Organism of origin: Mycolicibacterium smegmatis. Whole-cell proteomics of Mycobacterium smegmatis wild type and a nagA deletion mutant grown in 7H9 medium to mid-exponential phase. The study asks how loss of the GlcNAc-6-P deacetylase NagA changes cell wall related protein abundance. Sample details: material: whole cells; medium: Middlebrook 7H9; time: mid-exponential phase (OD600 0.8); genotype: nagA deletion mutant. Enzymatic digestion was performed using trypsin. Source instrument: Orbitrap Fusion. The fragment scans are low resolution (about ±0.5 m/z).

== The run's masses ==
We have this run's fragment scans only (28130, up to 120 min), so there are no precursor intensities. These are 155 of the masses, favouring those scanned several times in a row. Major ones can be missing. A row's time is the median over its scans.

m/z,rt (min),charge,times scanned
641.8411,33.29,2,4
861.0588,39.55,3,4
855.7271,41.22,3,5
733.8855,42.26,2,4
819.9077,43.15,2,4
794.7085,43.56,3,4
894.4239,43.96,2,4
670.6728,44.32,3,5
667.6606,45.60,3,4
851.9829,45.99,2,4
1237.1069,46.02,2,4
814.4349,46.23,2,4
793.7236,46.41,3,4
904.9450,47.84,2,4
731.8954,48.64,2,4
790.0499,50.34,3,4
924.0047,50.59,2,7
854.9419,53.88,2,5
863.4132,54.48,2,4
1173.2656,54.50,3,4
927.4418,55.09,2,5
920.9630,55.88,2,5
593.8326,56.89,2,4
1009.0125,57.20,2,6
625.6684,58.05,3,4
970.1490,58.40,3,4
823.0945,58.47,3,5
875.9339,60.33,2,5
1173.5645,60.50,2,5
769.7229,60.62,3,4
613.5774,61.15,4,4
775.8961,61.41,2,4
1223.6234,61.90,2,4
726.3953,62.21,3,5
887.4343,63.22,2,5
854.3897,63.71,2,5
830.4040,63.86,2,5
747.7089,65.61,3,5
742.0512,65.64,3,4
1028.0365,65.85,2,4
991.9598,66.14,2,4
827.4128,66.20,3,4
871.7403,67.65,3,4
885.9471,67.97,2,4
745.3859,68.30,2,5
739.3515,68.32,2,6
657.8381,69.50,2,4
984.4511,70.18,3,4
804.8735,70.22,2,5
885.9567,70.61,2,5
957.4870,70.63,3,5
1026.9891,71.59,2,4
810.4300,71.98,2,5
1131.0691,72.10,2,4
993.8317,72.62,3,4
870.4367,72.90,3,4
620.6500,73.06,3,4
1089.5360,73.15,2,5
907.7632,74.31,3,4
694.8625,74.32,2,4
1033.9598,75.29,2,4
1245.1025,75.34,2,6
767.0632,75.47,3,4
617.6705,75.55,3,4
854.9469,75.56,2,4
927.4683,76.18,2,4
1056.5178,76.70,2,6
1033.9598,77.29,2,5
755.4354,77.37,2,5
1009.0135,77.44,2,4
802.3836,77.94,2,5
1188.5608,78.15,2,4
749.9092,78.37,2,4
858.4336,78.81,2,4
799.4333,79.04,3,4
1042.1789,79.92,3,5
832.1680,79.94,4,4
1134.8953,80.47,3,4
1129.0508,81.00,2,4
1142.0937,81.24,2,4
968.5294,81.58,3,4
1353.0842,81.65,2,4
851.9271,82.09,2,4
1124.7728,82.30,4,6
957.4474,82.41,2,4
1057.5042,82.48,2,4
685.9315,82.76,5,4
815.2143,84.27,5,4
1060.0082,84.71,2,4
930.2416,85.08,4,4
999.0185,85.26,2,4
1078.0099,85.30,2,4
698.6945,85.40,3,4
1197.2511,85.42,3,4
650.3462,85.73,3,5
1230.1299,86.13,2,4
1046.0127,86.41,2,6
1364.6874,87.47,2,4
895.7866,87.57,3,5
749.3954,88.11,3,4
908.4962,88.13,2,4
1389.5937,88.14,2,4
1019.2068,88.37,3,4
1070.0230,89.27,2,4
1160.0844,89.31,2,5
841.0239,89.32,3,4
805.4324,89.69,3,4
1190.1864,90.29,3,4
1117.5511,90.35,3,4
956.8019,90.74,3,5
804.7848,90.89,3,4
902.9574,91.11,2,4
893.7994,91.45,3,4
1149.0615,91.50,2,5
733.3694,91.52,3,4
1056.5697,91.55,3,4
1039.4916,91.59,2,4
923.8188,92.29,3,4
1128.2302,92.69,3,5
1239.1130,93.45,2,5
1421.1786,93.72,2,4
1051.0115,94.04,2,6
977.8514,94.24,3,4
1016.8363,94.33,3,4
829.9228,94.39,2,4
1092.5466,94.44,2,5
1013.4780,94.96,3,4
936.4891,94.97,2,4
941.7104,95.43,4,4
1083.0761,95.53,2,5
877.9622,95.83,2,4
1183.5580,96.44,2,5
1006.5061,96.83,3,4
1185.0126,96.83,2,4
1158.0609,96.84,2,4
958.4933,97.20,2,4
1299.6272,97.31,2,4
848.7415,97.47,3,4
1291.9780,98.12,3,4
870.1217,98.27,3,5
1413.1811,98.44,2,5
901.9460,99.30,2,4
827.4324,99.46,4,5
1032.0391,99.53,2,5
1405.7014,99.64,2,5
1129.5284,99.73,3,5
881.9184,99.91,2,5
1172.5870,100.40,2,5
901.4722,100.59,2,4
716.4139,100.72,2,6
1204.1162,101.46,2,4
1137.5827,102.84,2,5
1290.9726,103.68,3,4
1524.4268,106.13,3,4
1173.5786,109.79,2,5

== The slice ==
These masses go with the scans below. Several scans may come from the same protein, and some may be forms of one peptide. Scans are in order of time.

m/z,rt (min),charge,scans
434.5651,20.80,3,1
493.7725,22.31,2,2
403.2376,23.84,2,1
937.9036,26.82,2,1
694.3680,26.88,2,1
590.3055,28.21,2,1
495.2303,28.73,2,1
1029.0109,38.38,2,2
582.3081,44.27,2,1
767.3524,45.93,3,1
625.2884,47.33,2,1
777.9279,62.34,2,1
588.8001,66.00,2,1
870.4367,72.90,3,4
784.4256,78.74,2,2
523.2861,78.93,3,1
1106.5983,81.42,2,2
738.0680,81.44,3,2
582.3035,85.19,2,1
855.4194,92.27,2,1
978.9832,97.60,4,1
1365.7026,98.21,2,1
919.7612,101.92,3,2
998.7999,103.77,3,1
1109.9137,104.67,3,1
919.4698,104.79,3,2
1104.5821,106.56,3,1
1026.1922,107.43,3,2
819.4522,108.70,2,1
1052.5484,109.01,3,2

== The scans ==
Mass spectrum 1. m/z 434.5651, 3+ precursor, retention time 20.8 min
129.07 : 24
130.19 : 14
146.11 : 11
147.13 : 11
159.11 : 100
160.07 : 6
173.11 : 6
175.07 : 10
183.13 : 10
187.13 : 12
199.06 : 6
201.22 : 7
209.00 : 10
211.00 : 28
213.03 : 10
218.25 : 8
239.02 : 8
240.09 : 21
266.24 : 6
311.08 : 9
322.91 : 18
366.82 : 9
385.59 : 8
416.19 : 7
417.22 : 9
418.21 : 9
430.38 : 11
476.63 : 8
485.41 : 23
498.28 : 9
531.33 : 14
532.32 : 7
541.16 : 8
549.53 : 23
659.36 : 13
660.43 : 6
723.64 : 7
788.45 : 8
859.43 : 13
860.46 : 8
What each peak is: y1 (147.13), y3 (418.21), y4 (531.33), y4^2 (266.24), y5 (659.36), y6 (788.45), y7 (859.43), y7^2 (430.38), b2 (187.13), y1-H2O (129.07), y8-H2O^2 (485.41), a2 (159.11), y5 isotope (660.43), y7 isotope (860.46)
Proposed sequence: SVQQAEQIRDK
Reliability: very strong

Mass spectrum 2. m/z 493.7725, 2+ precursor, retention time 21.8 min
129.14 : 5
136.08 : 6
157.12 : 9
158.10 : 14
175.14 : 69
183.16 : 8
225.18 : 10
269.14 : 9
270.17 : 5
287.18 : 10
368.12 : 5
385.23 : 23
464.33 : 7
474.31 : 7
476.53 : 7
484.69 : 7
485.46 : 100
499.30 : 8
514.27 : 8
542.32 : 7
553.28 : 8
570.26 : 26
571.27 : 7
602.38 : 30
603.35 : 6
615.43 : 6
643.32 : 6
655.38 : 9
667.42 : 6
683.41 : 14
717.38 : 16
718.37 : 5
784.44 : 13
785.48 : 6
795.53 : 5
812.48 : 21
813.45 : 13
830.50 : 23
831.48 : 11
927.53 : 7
What each peak is: y1 (175.14), y5 (602.38), y6 (717.38), y7 (830.50), b2 (270.17), b3 (385.23), b4 (499.30), b5 (570.26), b6 (683.41), b7 (812.48), y1-H2O (157.12), y1-NH3 (158.10), y2-NH3 (287.18), b3-NH3 (368.12), b5-NH3 (553.28), b7-NH3 (795.53), a1 (129.14), a5 (542.32), a6 (655.38), a7 (784.44), b5 isotope (571.27), y5 isotope (603.35), y6 isotope (718.37), y7 isotope (831.48)
Proposed sequence: RIDNAIER
Reliability: very strong

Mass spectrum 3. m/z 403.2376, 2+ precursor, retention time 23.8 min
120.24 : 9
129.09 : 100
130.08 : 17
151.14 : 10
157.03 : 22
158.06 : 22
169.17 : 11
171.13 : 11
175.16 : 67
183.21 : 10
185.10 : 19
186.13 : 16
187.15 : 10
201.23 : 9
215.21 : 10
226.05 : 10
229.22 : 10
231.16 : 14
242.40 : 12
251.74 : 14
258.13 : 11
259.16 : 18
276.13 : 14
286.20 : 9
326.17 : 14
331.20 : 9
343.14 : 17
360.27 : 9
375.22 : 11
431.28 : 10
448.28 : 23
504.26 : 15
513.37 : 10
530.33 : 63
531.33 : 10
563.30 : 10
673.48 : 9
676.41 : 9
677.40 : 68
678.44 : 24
What each peak is: y1 (175.16), y3 (360.27), y5 (530.33), y6 (677.40), b2 (276.13), y1-H2O (157.03), y2-NH3 (286.20), b2-H2O (258.13), b2-NH3 (259.16), immonium F (120.24), y5 isotope (531.33), y6 isotope (678.44)
Proposed sequence: KFGLGQR
Reliability: very strong

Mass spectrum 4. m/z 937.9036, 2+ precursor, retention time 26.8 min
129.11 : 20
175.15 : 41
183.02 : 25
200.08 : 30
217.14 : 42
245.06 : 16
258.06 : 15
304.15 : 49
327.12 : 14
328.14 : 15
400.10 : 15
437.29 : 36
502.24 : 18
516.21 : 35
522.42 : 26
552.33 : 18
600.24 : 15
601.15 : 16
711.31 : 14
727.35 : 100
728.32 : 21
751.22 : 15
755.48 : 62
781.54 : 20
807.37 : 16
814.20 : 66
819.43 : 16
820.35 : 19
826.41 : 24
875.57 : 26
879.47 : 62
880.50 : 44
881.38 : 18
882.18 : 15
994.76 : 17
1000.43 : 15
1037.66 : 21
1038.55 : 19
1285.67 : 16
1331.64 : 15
What each peak is: y1 (175.15), y2 (304.15), y4 (516.21), y6 (727.35), y7 (826.41), y12 (1331.64), b2 (200.08), b4 (400.10), b9 (819.43), b2-NH3 (183.02), y6 isotope (728.32)
Proposed sequence: AQEAGSSTSDDVPNPDER
Reliability: very strong

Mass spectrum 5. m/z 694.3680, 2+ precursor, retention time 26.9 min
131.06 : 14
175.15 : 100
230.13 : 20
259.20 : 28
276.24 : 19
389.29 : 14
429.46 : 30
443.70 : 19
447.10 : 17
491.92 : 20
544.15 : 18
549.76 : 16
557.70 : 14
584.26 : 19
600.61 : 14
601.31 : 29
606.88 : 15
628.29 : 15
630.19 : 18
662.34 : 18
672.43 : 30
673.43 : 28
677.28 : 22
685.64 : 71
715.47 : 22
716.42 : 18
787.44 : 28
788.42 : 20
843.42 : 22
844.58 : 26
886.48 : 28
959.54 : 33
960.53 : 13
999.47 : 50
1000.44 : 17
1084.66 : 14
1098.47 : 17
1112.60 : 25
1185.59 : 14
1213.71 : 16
What each peak is: y1 (175.15), y2 (276.24), y3 (389.29), y5 (601.31), y6 (715.47), y7 (844.58), y8 (959.54), b5 (544.15), b7 (787.44), b8 (886.48), b8^2 (443.70), b9 (999.47), b10 (1112.60), b11 (1213.71), y2-NH3 (259.20), a2 (131.06), a10 (1084.66), precursor-H2O^2 (685.64), y8 isotope (960.53), b9 isotope (1000.44)
Proposed sequence: SANRDENVLITR
Reliability: very strong

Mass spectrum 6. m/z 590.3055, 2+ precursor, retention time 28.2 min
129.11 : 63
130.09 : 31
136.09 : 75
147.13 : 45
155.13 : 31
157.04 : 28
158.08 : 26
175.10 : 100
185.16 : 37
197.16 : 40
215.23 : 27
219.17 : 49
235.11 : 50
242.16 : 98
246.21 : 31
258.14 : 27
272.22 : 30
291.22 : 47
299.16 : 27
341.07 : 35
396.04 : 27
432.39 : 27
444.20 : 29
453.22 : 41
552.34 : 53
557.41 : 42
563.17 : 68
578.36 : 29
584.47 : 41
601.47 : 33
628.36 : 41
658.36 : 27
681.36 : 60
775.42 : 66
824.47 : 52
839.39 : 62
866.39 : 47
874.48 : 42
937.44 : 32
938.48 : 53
What each peak is: y1 (147.13), y3 (291.22), y6 (578.36), y8 (839.39), y9 (938.48), b2 (129.11), b3 (242.16)
Proposed sequence: GAIVNM[Oxidation]SSISGK
Reliability: very strong

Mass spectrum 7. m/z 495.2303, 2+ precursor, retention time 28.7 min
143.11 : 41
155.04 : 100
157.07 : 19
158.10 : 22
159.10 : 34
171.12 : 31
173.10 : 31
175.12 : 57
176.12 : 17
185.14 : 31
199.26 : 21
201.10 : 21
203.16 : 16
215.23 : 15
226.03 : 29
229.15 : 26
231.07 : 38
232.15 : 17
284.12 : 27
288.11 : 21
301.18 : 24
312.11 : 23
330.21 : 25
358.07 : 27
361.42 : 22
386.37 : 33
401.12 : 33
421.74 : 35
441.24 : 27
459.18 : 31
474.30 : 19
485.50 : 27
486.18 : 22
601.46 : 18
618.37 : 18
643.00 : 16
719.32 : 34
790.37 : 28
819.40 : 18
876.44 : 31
What each peak is: y1 (175.12), y3 (361.42), y4 (474.30), y7 (819.40), y8 (876.44), b2 (171.12), b4 (401.12), y1-H2O (157.07), y1-NH3 (158.10), a2 (143.11), precursor-H2O^2 (486.18)
Proposed sequence: LGDDDLADR
Reliability: very strong

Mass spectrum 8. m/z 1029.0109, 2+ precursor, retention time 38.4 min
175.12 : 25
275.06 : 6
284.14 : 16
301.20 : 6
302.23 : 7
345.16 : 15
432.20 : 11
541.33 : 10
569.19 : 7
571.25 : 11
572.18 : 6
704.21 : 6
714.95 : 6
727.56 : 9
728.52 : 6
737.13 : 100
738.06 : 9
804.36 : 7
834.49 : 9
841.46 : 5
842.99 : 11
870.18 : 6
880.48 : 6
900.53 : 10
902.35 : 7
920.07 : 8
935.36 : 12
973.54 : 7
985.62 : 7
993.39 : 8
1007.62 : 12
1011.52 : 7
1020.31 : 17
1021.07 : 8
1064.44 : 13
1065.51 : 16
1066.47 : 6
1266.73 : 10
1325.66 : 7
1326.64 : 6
What each peak is: y1 (175.12), y3 (345.16), y5 (571.25), y6 (727.56), y8 (985.62), y13^2 (737.13), y15^2 (842.99), y17^2 (935.36), b3 (302.23), b3-H2O (284.14), precursor-H2O^2 (1020.31)
Proposed sequence: STIAPDGTVTEEERPEGIR
Reliability: very strong

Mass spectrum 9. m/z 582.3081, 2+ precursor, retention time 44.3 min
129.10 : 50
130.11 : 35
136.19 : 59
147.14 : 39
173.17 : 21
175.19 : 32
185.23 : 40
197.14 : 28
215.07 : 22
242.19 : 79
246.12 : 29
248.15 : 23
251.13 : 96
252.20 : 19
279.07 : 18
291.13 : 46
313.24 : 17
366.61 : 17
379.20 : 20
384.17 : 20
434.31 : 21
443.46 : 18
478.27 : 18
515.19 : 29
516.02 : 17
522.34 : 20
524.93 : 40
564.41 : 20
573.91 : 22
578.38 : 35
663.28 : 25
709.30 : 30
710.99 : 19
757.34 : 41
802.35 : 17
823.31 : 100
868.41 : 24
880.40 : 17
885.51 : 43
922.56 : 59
Against scan 6, the neutral mass is about 15.99 Da lighter. The peaks in common include scan 6's b2, b3, y1, y3 and y6. Shifted by that mass: scan 6's y8 to 823.31, y9 to 922.56.
What each peak is: y1 (147.14), y3 (291.13), y6 (578.38), y7 (709.30), y8 (823.31), y9 (922.56), b2 (129.10), b3 (242.19), a4 (313.24)
Proposed sequence: GAIVNMSSISGK
Reliability: very strong

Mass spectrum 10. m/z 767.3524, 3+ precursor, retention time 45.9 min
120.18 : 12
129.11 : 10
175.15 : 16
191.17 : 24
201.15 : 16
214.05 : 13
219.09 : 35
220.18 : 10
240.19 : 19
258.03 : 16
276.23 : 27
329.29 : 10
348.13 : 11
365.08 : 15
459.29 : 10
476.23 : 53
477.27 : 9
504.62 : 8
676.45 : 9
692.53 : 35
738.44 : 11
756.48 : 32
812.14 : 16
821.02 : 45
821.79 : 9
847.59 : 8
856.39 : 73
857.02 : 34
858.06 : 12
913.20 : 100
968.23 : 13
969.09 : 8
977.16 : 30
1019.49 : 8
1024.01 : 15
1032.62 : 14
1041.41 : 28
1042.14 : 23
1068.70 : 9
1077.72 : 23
What each peak is: y1 (175.15), y2 (276.23), y6 (738.44), y12^2 (692.53), y13^2 (756.48), y13^3 (504.62), y14^2 (821.02), y15^2 (856.39), y17^2 (977.16), y18^2 (1041.41), b2 (219.09), b3 (348.13), y15-H2O^2 (847.59), y18-H2O^2 (1032.62), b2-H2O (201.15), a2 (191.17), y4 or b4 (476.23), y16^2 or b16^2 (913.20), immonium F (120.18)
Proposed sequence: FAEQLAEQGSSREEFDAETR
Reliability: very strong

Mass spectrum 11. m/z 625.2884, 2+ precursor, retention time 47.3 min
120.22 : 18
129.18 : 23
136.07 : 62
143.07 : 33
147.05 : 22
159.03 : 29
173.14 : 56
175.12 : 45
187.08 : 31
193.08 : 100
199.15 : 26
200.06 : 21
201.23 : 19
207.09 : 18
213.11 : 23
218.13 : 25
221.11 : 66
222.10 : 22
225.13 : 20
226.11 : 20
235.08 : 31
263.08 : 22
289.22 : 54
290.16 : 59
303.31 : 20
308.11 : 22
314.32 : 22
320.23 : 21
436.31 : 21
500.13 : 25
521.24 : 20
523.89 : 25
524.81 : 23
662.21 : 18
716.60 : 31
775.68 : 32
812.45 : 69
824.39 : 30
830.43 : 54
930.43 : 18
What each peak is: y1 (175.12), y2 (290.16), y8 (930.43), b2 (263.08), b3 (320.23), a2 (235.08)
Proposed sequence: FDGDVSELPDR
Reliability: very strong

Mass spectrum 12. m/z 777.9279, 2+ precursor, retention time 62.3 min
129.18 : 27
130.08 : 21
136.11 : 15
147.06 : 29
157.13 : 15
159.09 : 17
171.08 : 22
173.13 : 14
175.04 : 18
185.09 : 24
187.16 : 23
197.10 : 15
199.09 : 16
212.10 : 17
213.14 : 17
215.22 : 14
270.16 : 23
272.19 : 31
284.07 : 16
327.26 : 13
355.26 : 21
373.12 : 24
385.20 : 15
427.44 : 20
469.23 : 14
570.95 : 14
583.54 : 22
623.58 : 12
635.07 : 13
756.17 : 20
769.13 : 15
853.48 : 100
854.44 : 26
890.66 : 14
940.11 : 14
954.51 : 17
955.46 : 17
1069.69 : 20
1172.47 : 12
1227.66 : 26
What each peak is: y1 (175.04), y2 (272.19), y9 (853.48), y9^2 (427.44), y10 (954.51), y11 (1069.69), y13 (1227.66), b2 (215.22), y1-H2O (157.13), b2-H2O (197.10), a2 (187.16), b4 or y3 (385.20), precursor-H2O^2 (769.13), y9 isotope (854.44)
Proposed sequence: LTLGTDTPGGTGVIPR
Reliability: very strong

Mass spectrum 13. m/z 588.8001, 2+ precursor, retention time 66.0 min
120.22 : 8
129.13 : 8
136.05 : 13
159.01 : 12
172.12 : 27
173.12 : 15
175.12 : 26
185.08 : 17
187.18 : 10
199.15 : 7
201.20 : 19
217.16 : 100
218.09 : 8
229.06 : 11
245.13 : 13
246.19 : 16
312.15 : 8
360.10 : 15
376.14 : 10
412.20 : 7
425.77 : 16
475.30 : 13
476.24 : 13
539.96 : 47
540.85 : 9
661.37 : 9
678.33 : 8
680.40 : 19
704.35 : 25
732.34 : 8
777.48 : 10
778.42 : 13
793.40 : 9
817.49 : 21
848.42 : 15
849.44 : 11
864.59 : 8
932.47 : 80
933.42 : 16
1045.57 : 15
What each peak is: y1 (175.12), y2 (246.19), y4 (476.24), y6 (704.35), y7 (817.49), y8 (932.47), y9 (1045.57), b2 (245.13), b3 (360.10), y2-NH3 (229.06), a2 (217.16), y8 isotope (933.42)
Proposed sequence: MIDIDLTEAR
Reliability: very strong

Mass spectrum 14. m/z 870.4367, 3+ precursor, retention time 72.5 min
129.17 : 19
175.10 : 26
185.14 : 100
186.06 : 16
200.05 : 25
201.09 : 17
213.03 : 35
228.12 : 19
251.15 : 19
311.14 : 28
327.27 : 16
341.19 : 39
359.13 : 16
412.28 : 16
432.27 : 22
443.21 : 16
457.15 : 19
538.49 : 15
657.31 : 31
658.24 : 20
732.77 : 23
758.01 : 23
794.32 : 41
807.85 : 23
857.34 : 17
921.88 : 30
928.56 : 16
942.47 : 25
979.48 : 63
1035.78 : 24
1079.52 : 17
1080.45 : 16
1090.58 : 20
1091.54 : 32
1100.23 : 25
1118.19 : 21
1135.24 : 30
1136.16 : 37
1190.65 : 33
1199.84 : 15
What each peak is: y5 (657.31), y7^2 (443.21), y8 (942.47), y9 (1079.52), y13^2 (758.01), y14^2 (807.85), y15^2 (857.34), y16^2 (921.88), y18^2 (1035.78), y20^2 (1135.24), b2 (213.03), b3 (341.19), b4 (412.28), y1-H2O (129.17), y19-H2O^2 (1090.58), a2 (185.14)
Proposed sequence: IVQAQIDEVVHNAIHGLDHDEEK
Reliability: very strong

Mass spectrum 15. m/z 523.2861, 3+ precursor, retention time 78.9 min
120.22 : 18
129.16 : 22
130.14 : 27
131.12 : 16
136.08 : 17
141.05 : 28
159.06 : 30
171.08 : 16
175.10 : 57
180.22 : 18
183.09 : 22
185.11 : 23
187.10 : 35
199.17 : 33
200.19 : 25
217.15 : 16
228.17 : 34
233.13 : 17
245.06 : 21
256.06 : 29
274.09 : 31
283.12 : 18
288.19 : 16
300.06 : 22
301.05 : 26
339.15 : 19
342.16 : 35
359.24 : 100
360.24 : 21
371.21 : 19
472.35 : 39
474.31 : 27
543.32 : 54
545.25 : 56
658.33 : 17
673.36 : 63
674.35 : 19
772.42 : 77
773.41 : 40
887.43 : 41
What each peak is: y1 (175.10), y3 (359.24), y3^2 (180.22), y4 (472.35), y5 (543.32), y6 (658.33), y7 (772.42), b2 (129.16), b3 (228.17), y3 isotope (360.24), y7 isotope (773.41)
Proposed sequence: GAVLEQVVNDALPSR
Reliability: very strong

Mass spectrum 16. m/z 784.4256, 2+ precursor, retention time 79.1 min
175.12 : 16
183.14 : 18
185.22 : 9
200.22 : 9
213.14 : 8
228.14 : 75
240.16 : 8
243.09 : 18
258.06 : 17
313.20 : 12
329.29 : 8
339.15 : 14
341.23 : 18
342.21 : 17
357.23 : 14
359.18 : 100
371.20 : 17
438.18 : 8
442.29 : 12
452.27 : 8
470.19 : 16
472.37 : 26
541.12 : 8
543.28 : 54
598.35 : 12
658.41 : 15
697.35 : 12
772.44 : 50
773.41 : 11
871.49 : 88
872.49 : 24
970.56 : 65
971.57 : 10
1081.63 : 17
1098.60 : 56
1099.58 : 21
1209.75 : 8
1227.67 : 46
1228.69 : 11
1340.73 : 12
The same neutral mass as scan 15, in a different charge state and at about the same time. Shared peaks include scan 15's b3, y1, y3, y4, y5, y6 and y7.
What each peak is: y1 (175.12), y3 (359.18), y4 (472.37), y5 (543.28), y6 (658.41), y7 (772.44), y8 (871.49), y9 (970.56), y10 (1098.60), y11 (1227.67), y12 (1340.73), b3 (228.14), b4 (341.23), b5 (470.19), b6 (598.35), b7 (697.35), b12 (1209.75), y10-NH3 (1081.63), b5-H2O (452.27), a3 (200.22), a4 (313.20), a5 (442.29), y7 isotope (773.41), y8 isotope (872.49), y9 isotope (971.57), y10 isotope (1099.58), y11 isotope (1228.69)
Proposed sequence: GAVLEQVVNDALPSR
Reliability: very strong

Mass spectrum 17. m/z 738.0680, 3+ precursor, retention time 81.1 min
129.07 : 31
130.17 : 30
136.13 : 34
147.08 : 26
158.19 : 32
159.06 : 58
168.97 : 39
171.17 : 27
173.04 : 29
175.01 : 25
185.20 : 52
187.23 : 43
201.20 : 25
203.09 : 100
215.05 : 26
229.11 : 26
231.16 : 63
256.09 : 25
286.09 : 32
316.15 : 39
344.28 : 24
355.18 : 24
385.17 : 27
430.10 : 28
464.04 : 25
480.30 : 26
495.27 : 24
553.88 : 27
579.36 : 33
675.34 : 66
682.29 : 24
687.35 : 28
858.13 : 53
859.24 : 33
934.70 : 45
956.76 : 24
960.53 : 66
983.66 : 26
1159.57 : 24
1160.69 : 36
What each peak is: y1 (147.08), y3^2 (159.06), y11 (1159.57), y16^2 (858.13), b2 (231.16), y1-H2O (129.07), y2-NH3 (201.20), b11-H2O^2 (553.88), b13-H2O^2 (682.29), a2 (203.09), b5-H2O or y9^2 (480.30)
Proposed sequence: MVAPVLEEIAAEKGDQLTVAK
Reliability: strong

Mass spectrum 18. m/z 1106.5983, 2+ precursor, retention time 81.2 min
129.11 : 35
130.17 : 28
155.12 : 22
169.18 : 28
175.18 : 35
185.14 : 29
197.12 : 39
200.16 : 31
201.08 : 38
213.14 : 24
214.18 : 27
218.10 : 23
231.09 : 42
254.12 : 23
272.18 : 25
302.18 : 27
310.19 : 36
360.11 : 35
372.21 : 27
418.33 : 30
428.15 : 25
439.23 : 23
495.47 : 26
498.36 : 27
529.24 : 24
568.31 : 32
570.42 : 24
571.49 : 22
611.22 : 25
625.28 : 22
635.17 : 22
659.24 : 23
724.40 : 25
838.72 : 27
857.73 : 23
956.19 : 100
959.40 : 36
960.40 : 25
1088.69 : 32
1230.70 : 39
What each peak is: y2 (218.10), y4 (418.33), y6 (659.24), y9 (959.40), y10 (1088.69), y12 (1230.70), y18^2 (956.19), b2 (231.09), b3 (302.18), b5 (498.36), b6 (611.22), y1-H2O (129.11), y2-H2O (200.16), b2-H2O (213.14), y9 isotope (960.40)
Proposed sequence: MVAPVLEEIAAEKGDQLTVAK
Reliability: very strong

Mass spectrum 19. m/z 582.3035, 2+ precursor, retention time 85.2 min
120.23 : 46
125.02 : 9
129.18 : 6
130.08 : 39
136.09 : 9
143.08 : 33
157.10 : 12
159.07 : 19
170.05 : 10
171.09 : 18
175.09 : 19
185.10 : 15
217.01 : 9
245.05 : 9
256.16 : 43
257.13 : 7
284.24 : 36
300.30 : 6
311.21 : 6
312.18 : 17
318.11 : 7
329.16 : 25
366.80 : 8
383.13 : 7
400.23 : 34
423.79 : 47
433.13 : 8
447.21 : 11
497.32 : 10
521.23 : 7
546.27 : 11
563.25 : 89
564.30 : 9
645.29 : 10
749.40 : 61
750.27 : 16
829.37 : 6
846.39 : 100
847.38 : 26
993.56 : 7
What each peak is: y1 (175.09), y3 (329.16), y4 (400.23), y5 (563.25), y6 (749.40), y7 (846.39), y7^2 (423.79), y8 (993.56), y8^2 (497.32), b2 (171.09), b3 (318.11), y1-H2O (157.10), y3-H2O (311.21), y3-NH3 (312.18), y4-NH3 (383.13), y5-NH3 (546.27), y7-NH3 (829.37), b3-H2O (300.30), a2 (143.08), immonium F (120.23), immonium Y (136.09), immonium W (159.07), y5 isotope (564.30), y6 isotope (750.27), y7 isotope (847.38)
Proposed sequence: GIFPWYAPGR
Reliability: very strong

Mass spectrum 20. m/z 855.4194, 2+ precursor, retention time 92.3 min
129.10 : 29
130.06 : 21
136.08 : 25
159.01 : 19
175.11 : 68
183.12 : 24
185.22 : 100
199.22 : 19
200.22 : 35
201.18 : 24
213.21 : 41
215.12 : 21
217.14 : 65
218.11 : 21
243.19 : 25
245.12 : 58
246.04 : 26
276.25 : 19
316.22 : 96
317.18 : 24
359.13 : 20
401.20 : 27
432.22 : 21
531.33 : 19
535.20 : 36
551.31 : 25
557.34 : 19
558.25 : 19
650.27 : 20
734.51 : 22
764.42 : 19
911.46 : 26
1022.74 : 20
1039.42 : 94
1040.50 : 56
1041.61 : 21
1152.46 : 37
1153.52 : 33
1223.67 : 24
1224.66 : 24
What each peak is: y1 (175.11), y4 (535.20), y5 (650.27), y6 (764.42), y7 (911.46), y9 (1039.42), y10 (1152.46), y11 (1223.67), y13^2 (734.51), b2 (243.19), a2 (215.12), y9 isotope (1040.50), y10 isotope (1153.52)
Proposed sequence: LEPFALGAFNDC[Carbamidomethyl]SIR
Reliability: very strong

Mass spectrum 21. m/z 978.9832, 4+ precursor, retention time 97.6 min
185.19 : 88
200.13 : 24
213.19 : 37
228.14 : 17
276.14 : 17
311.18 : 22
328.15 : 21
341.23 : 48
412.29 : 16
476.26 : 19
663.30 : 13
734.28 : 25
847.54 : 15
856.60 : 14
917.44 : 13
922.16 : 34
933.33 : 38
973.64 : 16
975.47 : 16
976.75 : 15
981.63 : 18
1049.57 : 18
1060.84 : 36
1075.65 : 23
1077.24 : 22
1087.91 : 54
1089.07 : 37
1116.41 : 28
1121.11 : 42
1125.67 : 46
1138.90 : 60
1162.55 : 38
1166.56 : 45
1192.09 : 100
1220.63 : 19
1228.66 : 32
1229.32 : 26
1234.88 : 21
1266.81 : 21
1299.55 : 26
Compared with scan 14, this peptide measures about 1303.62 Da heavier. Shared peaks include scan 14's b2, b3 and b4.
What each peak is: y6 (663.30), y7 (734.28), y8 (847.54), y9 (975.47), y21^2 (1192.09), y23^3 (856.60), y28^3 (1049.57), y29^3 (1087.91), y30^3 (1125.67), b2 (213.19), b3 (341.23), b4 (412.29), b28^3 (1060.84), a2 (185.19)
Proposed sequence: IVQAQIDEVVHNAIHGLDHDEEKFAEQLAEQGSSR
Reliability: strong

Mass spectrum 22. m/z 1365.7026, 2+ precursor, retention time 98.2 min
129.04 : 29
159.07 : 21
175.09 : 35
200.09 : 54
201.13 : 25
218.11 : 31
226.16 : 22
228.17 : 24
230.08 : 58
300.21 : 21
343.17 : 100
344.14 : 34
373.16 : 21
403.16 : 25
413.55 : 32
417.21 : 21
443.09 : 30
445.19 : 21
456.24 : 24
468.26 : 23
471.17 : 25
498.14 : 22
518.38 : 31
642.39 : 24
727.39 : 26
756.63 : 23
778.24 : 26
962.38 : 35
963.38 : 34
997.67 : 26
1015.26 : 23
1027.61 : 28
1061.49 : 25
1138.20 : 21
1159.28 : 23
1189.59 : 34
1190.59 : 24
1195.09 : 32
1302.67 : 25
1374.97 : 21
What each peak is: y1 (175.09), y4 (518.38), y8 (962.38), y9 (1061.49), y10 (1189.59), y11 (1302.67), y18^2 (1015.26), y20^2 (1138.20), y21^2 (1195.09), b2 (230.08), b3 (343.17), b4 (456.24), y10 isotope (1190.59)
Proposed sequence: TQLLMDAVADKLEIQVSQNDLTER
Reliability: strong

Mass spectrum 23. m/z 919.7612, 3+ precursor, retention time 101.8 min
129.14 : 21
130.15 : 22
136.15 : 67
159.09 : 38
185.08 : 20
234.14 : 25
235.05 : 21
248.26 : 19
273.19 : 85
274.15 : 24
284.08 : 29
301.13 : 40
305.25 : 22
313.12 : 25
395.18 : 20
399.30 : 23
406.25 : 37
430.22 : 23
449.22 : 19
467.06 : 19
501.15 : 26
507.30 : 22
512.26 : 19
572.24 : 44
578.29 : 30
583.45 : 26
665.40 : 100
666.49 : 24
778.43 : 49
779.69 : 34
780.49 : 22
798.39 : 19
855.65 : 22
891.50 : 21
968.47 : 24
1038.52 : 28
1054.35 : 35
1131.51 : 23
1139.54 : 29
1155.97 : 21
What each peak is: y2 (248.26), y3 (395.18), y7^2 (399.30), y23^2 (1155.97), b2 (301.13), y1-H2O (129.14), y1-NH3 (130.15), b2-NH3 (284.08), b3-H2O (430.22), a2 (273.19), immonium W (159.09)
Proposed sequence: NWFGFGVAGNFAGHLEQAGEASDFTK
Reliability: weak

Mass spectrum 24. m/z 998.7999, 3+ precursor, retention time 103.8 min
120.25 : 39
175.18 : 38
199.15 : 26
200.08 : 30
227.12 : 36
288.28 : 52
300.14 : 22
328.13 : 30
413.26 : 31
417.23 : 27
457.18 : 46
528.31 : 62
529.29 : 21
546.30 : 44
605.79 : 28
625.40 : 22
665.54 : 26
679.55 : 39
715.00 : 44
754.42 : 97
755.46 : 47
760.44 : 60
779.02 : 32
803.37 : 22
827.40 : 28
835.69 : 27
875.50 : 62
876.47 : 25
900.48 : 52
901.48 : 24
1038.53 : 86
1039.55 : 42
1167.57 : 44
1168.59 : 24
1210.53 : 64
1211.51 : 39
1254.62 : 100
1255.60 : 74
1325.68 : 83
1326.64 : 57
What each peak is: y1 (175.18), y2 (288.28), y3 (417.23), y4 (546.30), y6 (760.44), y7 (875.50), y8 (1038.53), y9 (1167.57), y10 (1254.62), y11 (1325.68), b4 (528.31), b5 (625.40), b6 (754.42), b10 (1210.53), b10^2 (605.79), b11^2 (679.55), b12^2 (715.00), b13^2 (779.02), b14^2 (835.69), b3-H2O^2 (199.15), immonium F (120.25), b6 isotope (755.46), y7 isotope (876.47), y8 isotope (1039.55), b10 isotope (1211.51), y10 isotope (1255.60), y11 isotope (1326.64)
Proposed sequence: ERELPEPDDEFAQLASEYDTIEELR
Reliability: very strong

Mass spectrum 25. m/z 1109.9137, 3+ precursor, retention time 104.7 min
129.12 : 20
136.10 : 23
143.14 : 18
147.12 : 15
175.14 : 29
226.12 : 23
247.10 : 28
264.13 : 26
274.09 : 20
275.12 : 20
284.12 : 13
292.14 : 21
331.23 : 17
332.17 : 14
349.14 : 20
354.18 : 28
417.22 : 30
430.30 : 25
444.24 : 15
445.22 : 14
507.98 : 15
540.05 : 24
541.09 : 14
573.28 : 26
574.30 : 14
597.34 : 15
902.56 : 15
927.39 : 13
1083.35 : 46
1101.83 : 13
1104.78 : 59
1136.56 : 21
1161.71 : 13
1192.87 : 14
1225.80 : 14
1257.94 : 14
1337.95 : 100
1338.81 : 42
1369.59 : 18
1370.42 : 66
What each peak is: y1 (175.14), y2 (331.23), y3 (430.30), y9^2 (540.05), y15^2 (902.56), y19^2 (1136.56), y20^2 (1192.87), y23^2 (1369.59), b2 (292.14), b3 (349.14), b2-H2O (274.09), b4-H2O (444.24), b5-H2O (573.28), b8-NH3 (927.39), a2 (264.13), immonium Y (136.10)
Proposed sequence: QYGLEPQQLIQILQQNNQLPAM[Oxidation]FADVRR
Reliability: strong

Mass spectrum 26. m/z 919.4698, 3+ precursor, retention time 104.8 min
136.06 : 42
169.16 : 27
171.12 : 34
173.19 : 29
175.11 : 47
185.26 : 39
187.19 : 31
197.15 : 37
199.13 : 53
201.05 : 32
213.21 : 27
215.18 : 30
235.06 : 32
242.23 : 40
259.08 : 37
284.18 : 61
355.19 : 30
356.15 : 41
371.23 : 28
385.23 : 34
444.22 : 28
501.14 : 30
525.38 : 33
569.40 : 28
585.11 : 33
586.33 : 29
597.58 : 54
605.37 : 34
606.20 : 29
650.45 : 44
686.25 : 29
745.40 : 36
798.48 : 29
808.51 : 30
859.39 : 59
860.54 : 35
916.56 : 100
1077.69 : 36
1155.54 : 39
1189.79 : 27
What each peak is: y1 (175.11), y3^2 (173.19), y9 (859.39), y10 (916.56), b2 (199.13), b8 (798.48), b14^2 (686.25), a2 (171.12), a3 (284.18), y6-NH3 or a6 (569.40), y9 isotope (860.54)
Proposed sequence: VVLGDLNSEATEAAVEELGGSEVAAAVR
Reliability: strong

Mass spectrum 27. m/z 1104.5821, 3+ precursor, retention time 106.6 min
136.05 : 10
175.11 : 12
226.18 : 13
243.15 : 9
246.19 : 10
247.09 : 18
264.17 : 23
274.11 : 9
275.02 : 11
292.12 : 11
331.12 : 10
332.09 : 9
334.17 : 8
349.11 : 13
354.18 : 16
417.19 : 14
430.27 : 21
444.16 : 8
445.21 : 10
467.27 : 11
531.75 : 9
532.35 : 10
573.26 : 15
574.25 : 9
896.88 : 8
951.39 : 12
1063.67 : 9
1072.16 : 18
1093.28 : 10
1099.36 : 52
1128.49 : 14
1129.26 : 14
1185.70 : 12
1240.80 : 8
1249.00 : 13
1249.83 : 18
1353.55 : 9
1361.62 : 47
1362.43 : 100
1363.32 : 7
Relative to scan 25, the neutral mass is about 15.99 Da lighter. The peaks in common include scan 25's b2, b3, y1 and y3. Shifted by that mass, divided by the ion's charge: that scan's y9^2 to 531.75, y19^2 to 1128.49, y23^2 to 1361.62.
What each peak is: y1 (175.11), y3 (430.27), y9^2 (531.75), y19^2 (1128.49), y21^2 (1249.00), y23^2 (1361.62), b2 (292.12), b3 (349.11), b2-H2O (274.11), b2-NH3 (275.02), b4-H2O (444.16), b4-NH3 (445.21), b5-H2O (573.26), y2 or b3-H2O (331.12), immonium Y (136.05)
Proposed sequence: QYGLEPQQLIQILQQNNQLPAMFADVRR
Reliability: strong

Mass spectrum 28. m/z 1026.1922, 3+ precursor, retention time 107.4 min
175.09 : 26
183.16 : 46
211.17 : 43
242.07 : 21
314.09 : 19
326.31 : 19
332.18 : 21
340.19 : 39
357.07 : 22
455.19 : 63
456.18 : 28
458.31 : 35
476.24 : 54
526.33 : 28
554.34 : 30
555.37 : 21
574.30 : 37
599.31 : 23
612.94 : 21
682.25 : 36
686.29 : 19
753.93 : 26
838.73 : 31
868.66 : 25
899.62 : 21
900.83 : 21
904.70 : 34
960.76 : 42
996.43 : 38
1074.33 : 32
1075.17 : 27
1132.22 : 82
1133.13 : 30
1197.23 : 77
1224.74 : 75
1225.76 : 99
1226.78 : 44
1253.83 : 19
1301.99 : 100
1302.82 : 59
What each peak is: y1 (175.09), y6 (574.30), y9 (899.62), y12 (1224.74), y12^2 (612.94), y16^3 (526.33), y17^2 (838.73), y19^2 (960.76), y20^2 (996.43), y22^2 (1074.33), b5 (476.24), b7 (686.29), b3-H2O (242.07), b4-H2O (357.07)
Proposed sequence: GSDDTPLEDVGALMVASGHPEVVLIGIGATR
Reliability: strong

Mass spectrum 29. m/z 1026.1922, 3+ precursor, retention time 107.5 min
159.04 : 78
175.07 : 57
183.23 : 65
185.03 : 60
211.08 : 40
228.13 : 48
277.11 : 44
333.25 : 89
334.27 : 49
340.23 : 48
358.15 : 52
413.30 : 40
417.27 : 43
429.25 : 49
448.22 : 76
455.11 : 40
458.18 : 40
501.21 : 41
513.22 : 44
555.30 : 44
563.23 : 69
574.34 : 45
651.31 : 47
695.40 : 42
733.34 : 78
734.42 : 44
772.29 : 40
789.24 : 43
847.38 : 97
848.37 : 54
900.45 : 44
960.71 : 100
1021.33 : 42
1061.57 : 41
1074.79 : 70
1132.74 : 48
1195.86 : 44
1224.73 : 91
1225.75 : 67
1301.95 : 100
The same precursor as scan 28 and at about the same time. Recurring here: that scan's y1, y6, y12 and y19^2.
What each peak is: y1 (175.07), y6 (574.34), y12 (1224.73), y16^2 (789.24), y19^2 (960.71), b24^2 (1195.86), y12 isotope (1225.75)
Proposed sequence: GSDDTPLEDVGALMVASGHPEVVLIGIGATR
Reliability: weak

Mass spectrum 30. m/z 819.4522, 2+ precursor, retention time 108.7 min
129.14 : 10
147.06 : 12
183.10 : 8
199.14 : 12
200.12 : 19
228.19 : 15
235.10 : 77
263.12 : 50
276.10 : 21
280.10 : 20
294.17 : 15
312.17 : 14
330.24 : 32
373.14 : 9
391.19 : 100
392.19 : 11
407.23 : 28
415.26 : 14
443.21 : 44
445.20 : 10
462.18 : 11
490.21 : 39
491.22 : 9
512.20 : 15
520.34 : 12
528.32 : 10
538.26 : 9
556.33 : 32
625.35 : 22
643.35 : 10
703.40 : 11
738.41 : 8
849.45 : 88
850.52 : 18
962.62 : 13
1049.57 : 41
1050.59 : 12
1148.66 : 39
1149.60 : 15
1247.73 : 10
What each peak is: y1 (147.06), y2 (294.17), y3 (407.23), y4 (520.34), y7 (849.45), y8 (962.62), y9 (1049.57), y10 (1148.66), y11 (1247.73), b2 (263.12), b3 (391.19), b4 (490.21), y1-H2O (129.14), y2-H2O (276.10), b3-H2O (373.14), a2 (235.10), a4 (462.18), b3 isotope (392.19), b4 isotope (491.22), y7 isotope (850.52), y9 isotope (1050.59), y10 isotope (1149.60)
Proposed sequence: DFQVVSIPTMILFK
Reliability: very strong

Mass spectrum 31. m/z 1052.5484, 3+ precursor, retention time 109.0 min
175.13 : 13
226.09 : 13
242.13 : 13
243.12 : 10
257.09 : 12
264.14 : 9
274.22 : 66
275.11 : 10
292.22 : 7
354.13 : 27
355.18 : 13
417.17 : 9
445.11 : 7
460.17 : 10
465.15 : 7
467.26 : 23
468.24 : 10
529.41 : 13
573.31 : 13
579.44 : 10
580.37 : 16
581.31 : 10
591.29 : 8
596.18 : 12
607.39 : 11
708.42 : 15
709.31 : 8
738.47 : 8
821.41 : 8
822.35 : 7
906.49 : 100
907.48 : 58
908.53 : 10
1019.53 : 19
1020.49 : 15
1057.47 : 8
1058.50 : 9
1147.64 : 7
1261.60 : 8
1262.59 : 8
Against scan 27, the neutral mass is about 156.10 Da lighter. The peaks in common include scan 27's b2 and y1. Moved by the same mass: scan 27's y3 to 274.22 (y2 here).
What each peak is: y1 (175.13), y2 (274.22), y4 (460.17), y5 (607.39), y6 (738.47), y8 (906.49), y9 (1019.53), y10 (1147.64), y11 (1261.60), b2 (292.22), b5 (591.29), b9 (1057.47), b9^2 (529.41), y2-NH3 (257.09), b5-H2O (573.31), a2 (264.14), y8 isotope (907.48), y9 isotope (1020.49), y11 isotope (1262.59)
Proposed sequence: QYGLEPQQLIQILQQNNQLPAMFADVR
Reliability: strong

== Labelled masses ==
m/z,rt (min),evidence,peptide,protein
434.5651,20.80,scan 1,SVQQAEQIRDK,tig
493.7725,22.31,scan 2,RIDNAIER,DUF4194 domain-containing protein (A0QPE4)
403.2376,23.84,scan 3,KFGLGQR,pbpB
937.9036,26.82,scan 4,AQEAGSSTSDDVPNPDER,pbpB
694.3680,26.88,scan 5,SANRDENVLITR,DUF4194 domain-containing protein (A0QPE4)
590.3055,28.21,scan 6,GAIVNM[Oxidation]SSISGK,fabG2
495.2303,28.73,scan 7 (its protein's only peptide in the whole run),LGDDDLADR,"Alcohol dehydrogenase, zinc-binding (A0R4B9) (rests on one peptide)"
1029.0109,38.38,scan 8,STIAPDGTVTEEERPEGIR,pbpB
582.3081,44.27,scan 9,GAIVNMSSISGK,fabG2
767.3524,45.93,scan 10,FAEQLAEQGSSREEFDAETR,tig
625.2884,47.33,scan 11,FDGDVSELPDR,DUF4194 domain-containing protein (A0QPE4)
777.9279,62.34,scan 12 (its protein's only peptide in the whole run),LTLGTDTPGGTGVIPR,Amidohydrolase (I7G044) (rests on one peptide)
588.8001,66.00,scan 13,MIDIDLTEAR,Uncharacterized protein (I7FMW9)
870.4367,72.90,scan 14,IVQAQIDEVVHNAIHGLDHDEEK,tig
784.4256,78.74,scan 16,GAVLEQVVNDALPSR,tig
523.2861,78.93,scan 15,GAVLEQVVNDALPSR,tig
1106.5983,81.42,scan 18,MVAPVLEEIAAEKGDQLTVAK,trxA
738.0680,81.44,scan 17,MVAPVLEEIAAEKGDQLTVAK,trxA
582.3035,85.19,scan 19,GIFPWYAPGR,Uncharacterized protein (I7FMW9)
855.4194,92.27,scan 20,LEPFALGAFNDC[Carbamidomethyl]SIR,Uncharacterized protein (I7FMW9)
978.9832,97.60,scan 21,IVQAQIDEVVHNAIHGLDHDEEKFAEQLAEQGSSR,tig
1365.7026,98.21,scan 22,TQLLMDAVADKLEIQVSQNDLTER,tig
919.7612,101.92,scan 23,NWFGFGVAGNFAGHLEQAGEASDFTK (uncertain),"Uncharacterized protein (I7FMW9), if the peptide is right"
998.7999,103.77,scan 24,ERELPEPDDEFAQLASEYDTIEELR,tig
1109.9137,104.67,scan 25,QYGLEPQQLIQILQQNNQLPAM[Oxidation]FADVRR,tig
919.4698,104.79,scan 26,VVLGDLNSEATEAAVEELGGSEVAAAVR,fabG2
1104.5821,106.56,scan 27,QYGLEPQQLIQILQQNNQLPAMFADVRR,tig
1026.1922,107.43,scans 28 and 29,GSDDTPLEDVGALMVASGHPEVVLIGIGATR,Uncharacterized protein (I7FMW9)
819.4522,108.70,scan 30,DFQVVSIPTMILFK,trxA
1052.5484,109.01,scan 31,QYGLEPQQLIQILQQNNQLPAMFADVR,tig

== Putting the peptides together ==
- Scans 1, 10, 14, 15, 16, 21, 22, 24, 25, 27 and 31: 9 peptides of Trigger factor (tig, A0R199). These scans cover residues 61-75, 239-263, 275-285, 302-344, 353-376 and 383-410 of its 469 residues.
- Scans 2, 5 and 11: 3 peptides of DUF4194 domain-containing protein (MSMEG_0369, A0QPE4). These scans cover residues 29-39, 130-141 and 165-172 of its 240 residues.
- Scans 3, 4 and 8: 3 peptides of Penicillin-binding protein PbpB (pbpB, A0R022). These scans cover residues 134-151, 433-439 and 500-518 of its 648 residues.
- Scans 6, 9 and 26: 2 peptides of 3-oxoacyl-acyl-carrier protein reductase fabG2 (fabG2, I7G7I4). These scans cover residues 33-60 and 134-145 of its 246 residues.
- Scans 13, 19, 20 and 28: 4 peptides of Uncharacterized protein (MSMEI_6244, I7FMW9). These scans cover residues 1-10, 46-55, 106-120 and 204-234 of its 272 residues. Scans 23 and 29 may belong here too.
- Scans 17, 18 and 30: 2 peptides of Thioredoxin (trxA, I7GGS5). These scans cover residues 40-60 and 72-85 of its 110 residues.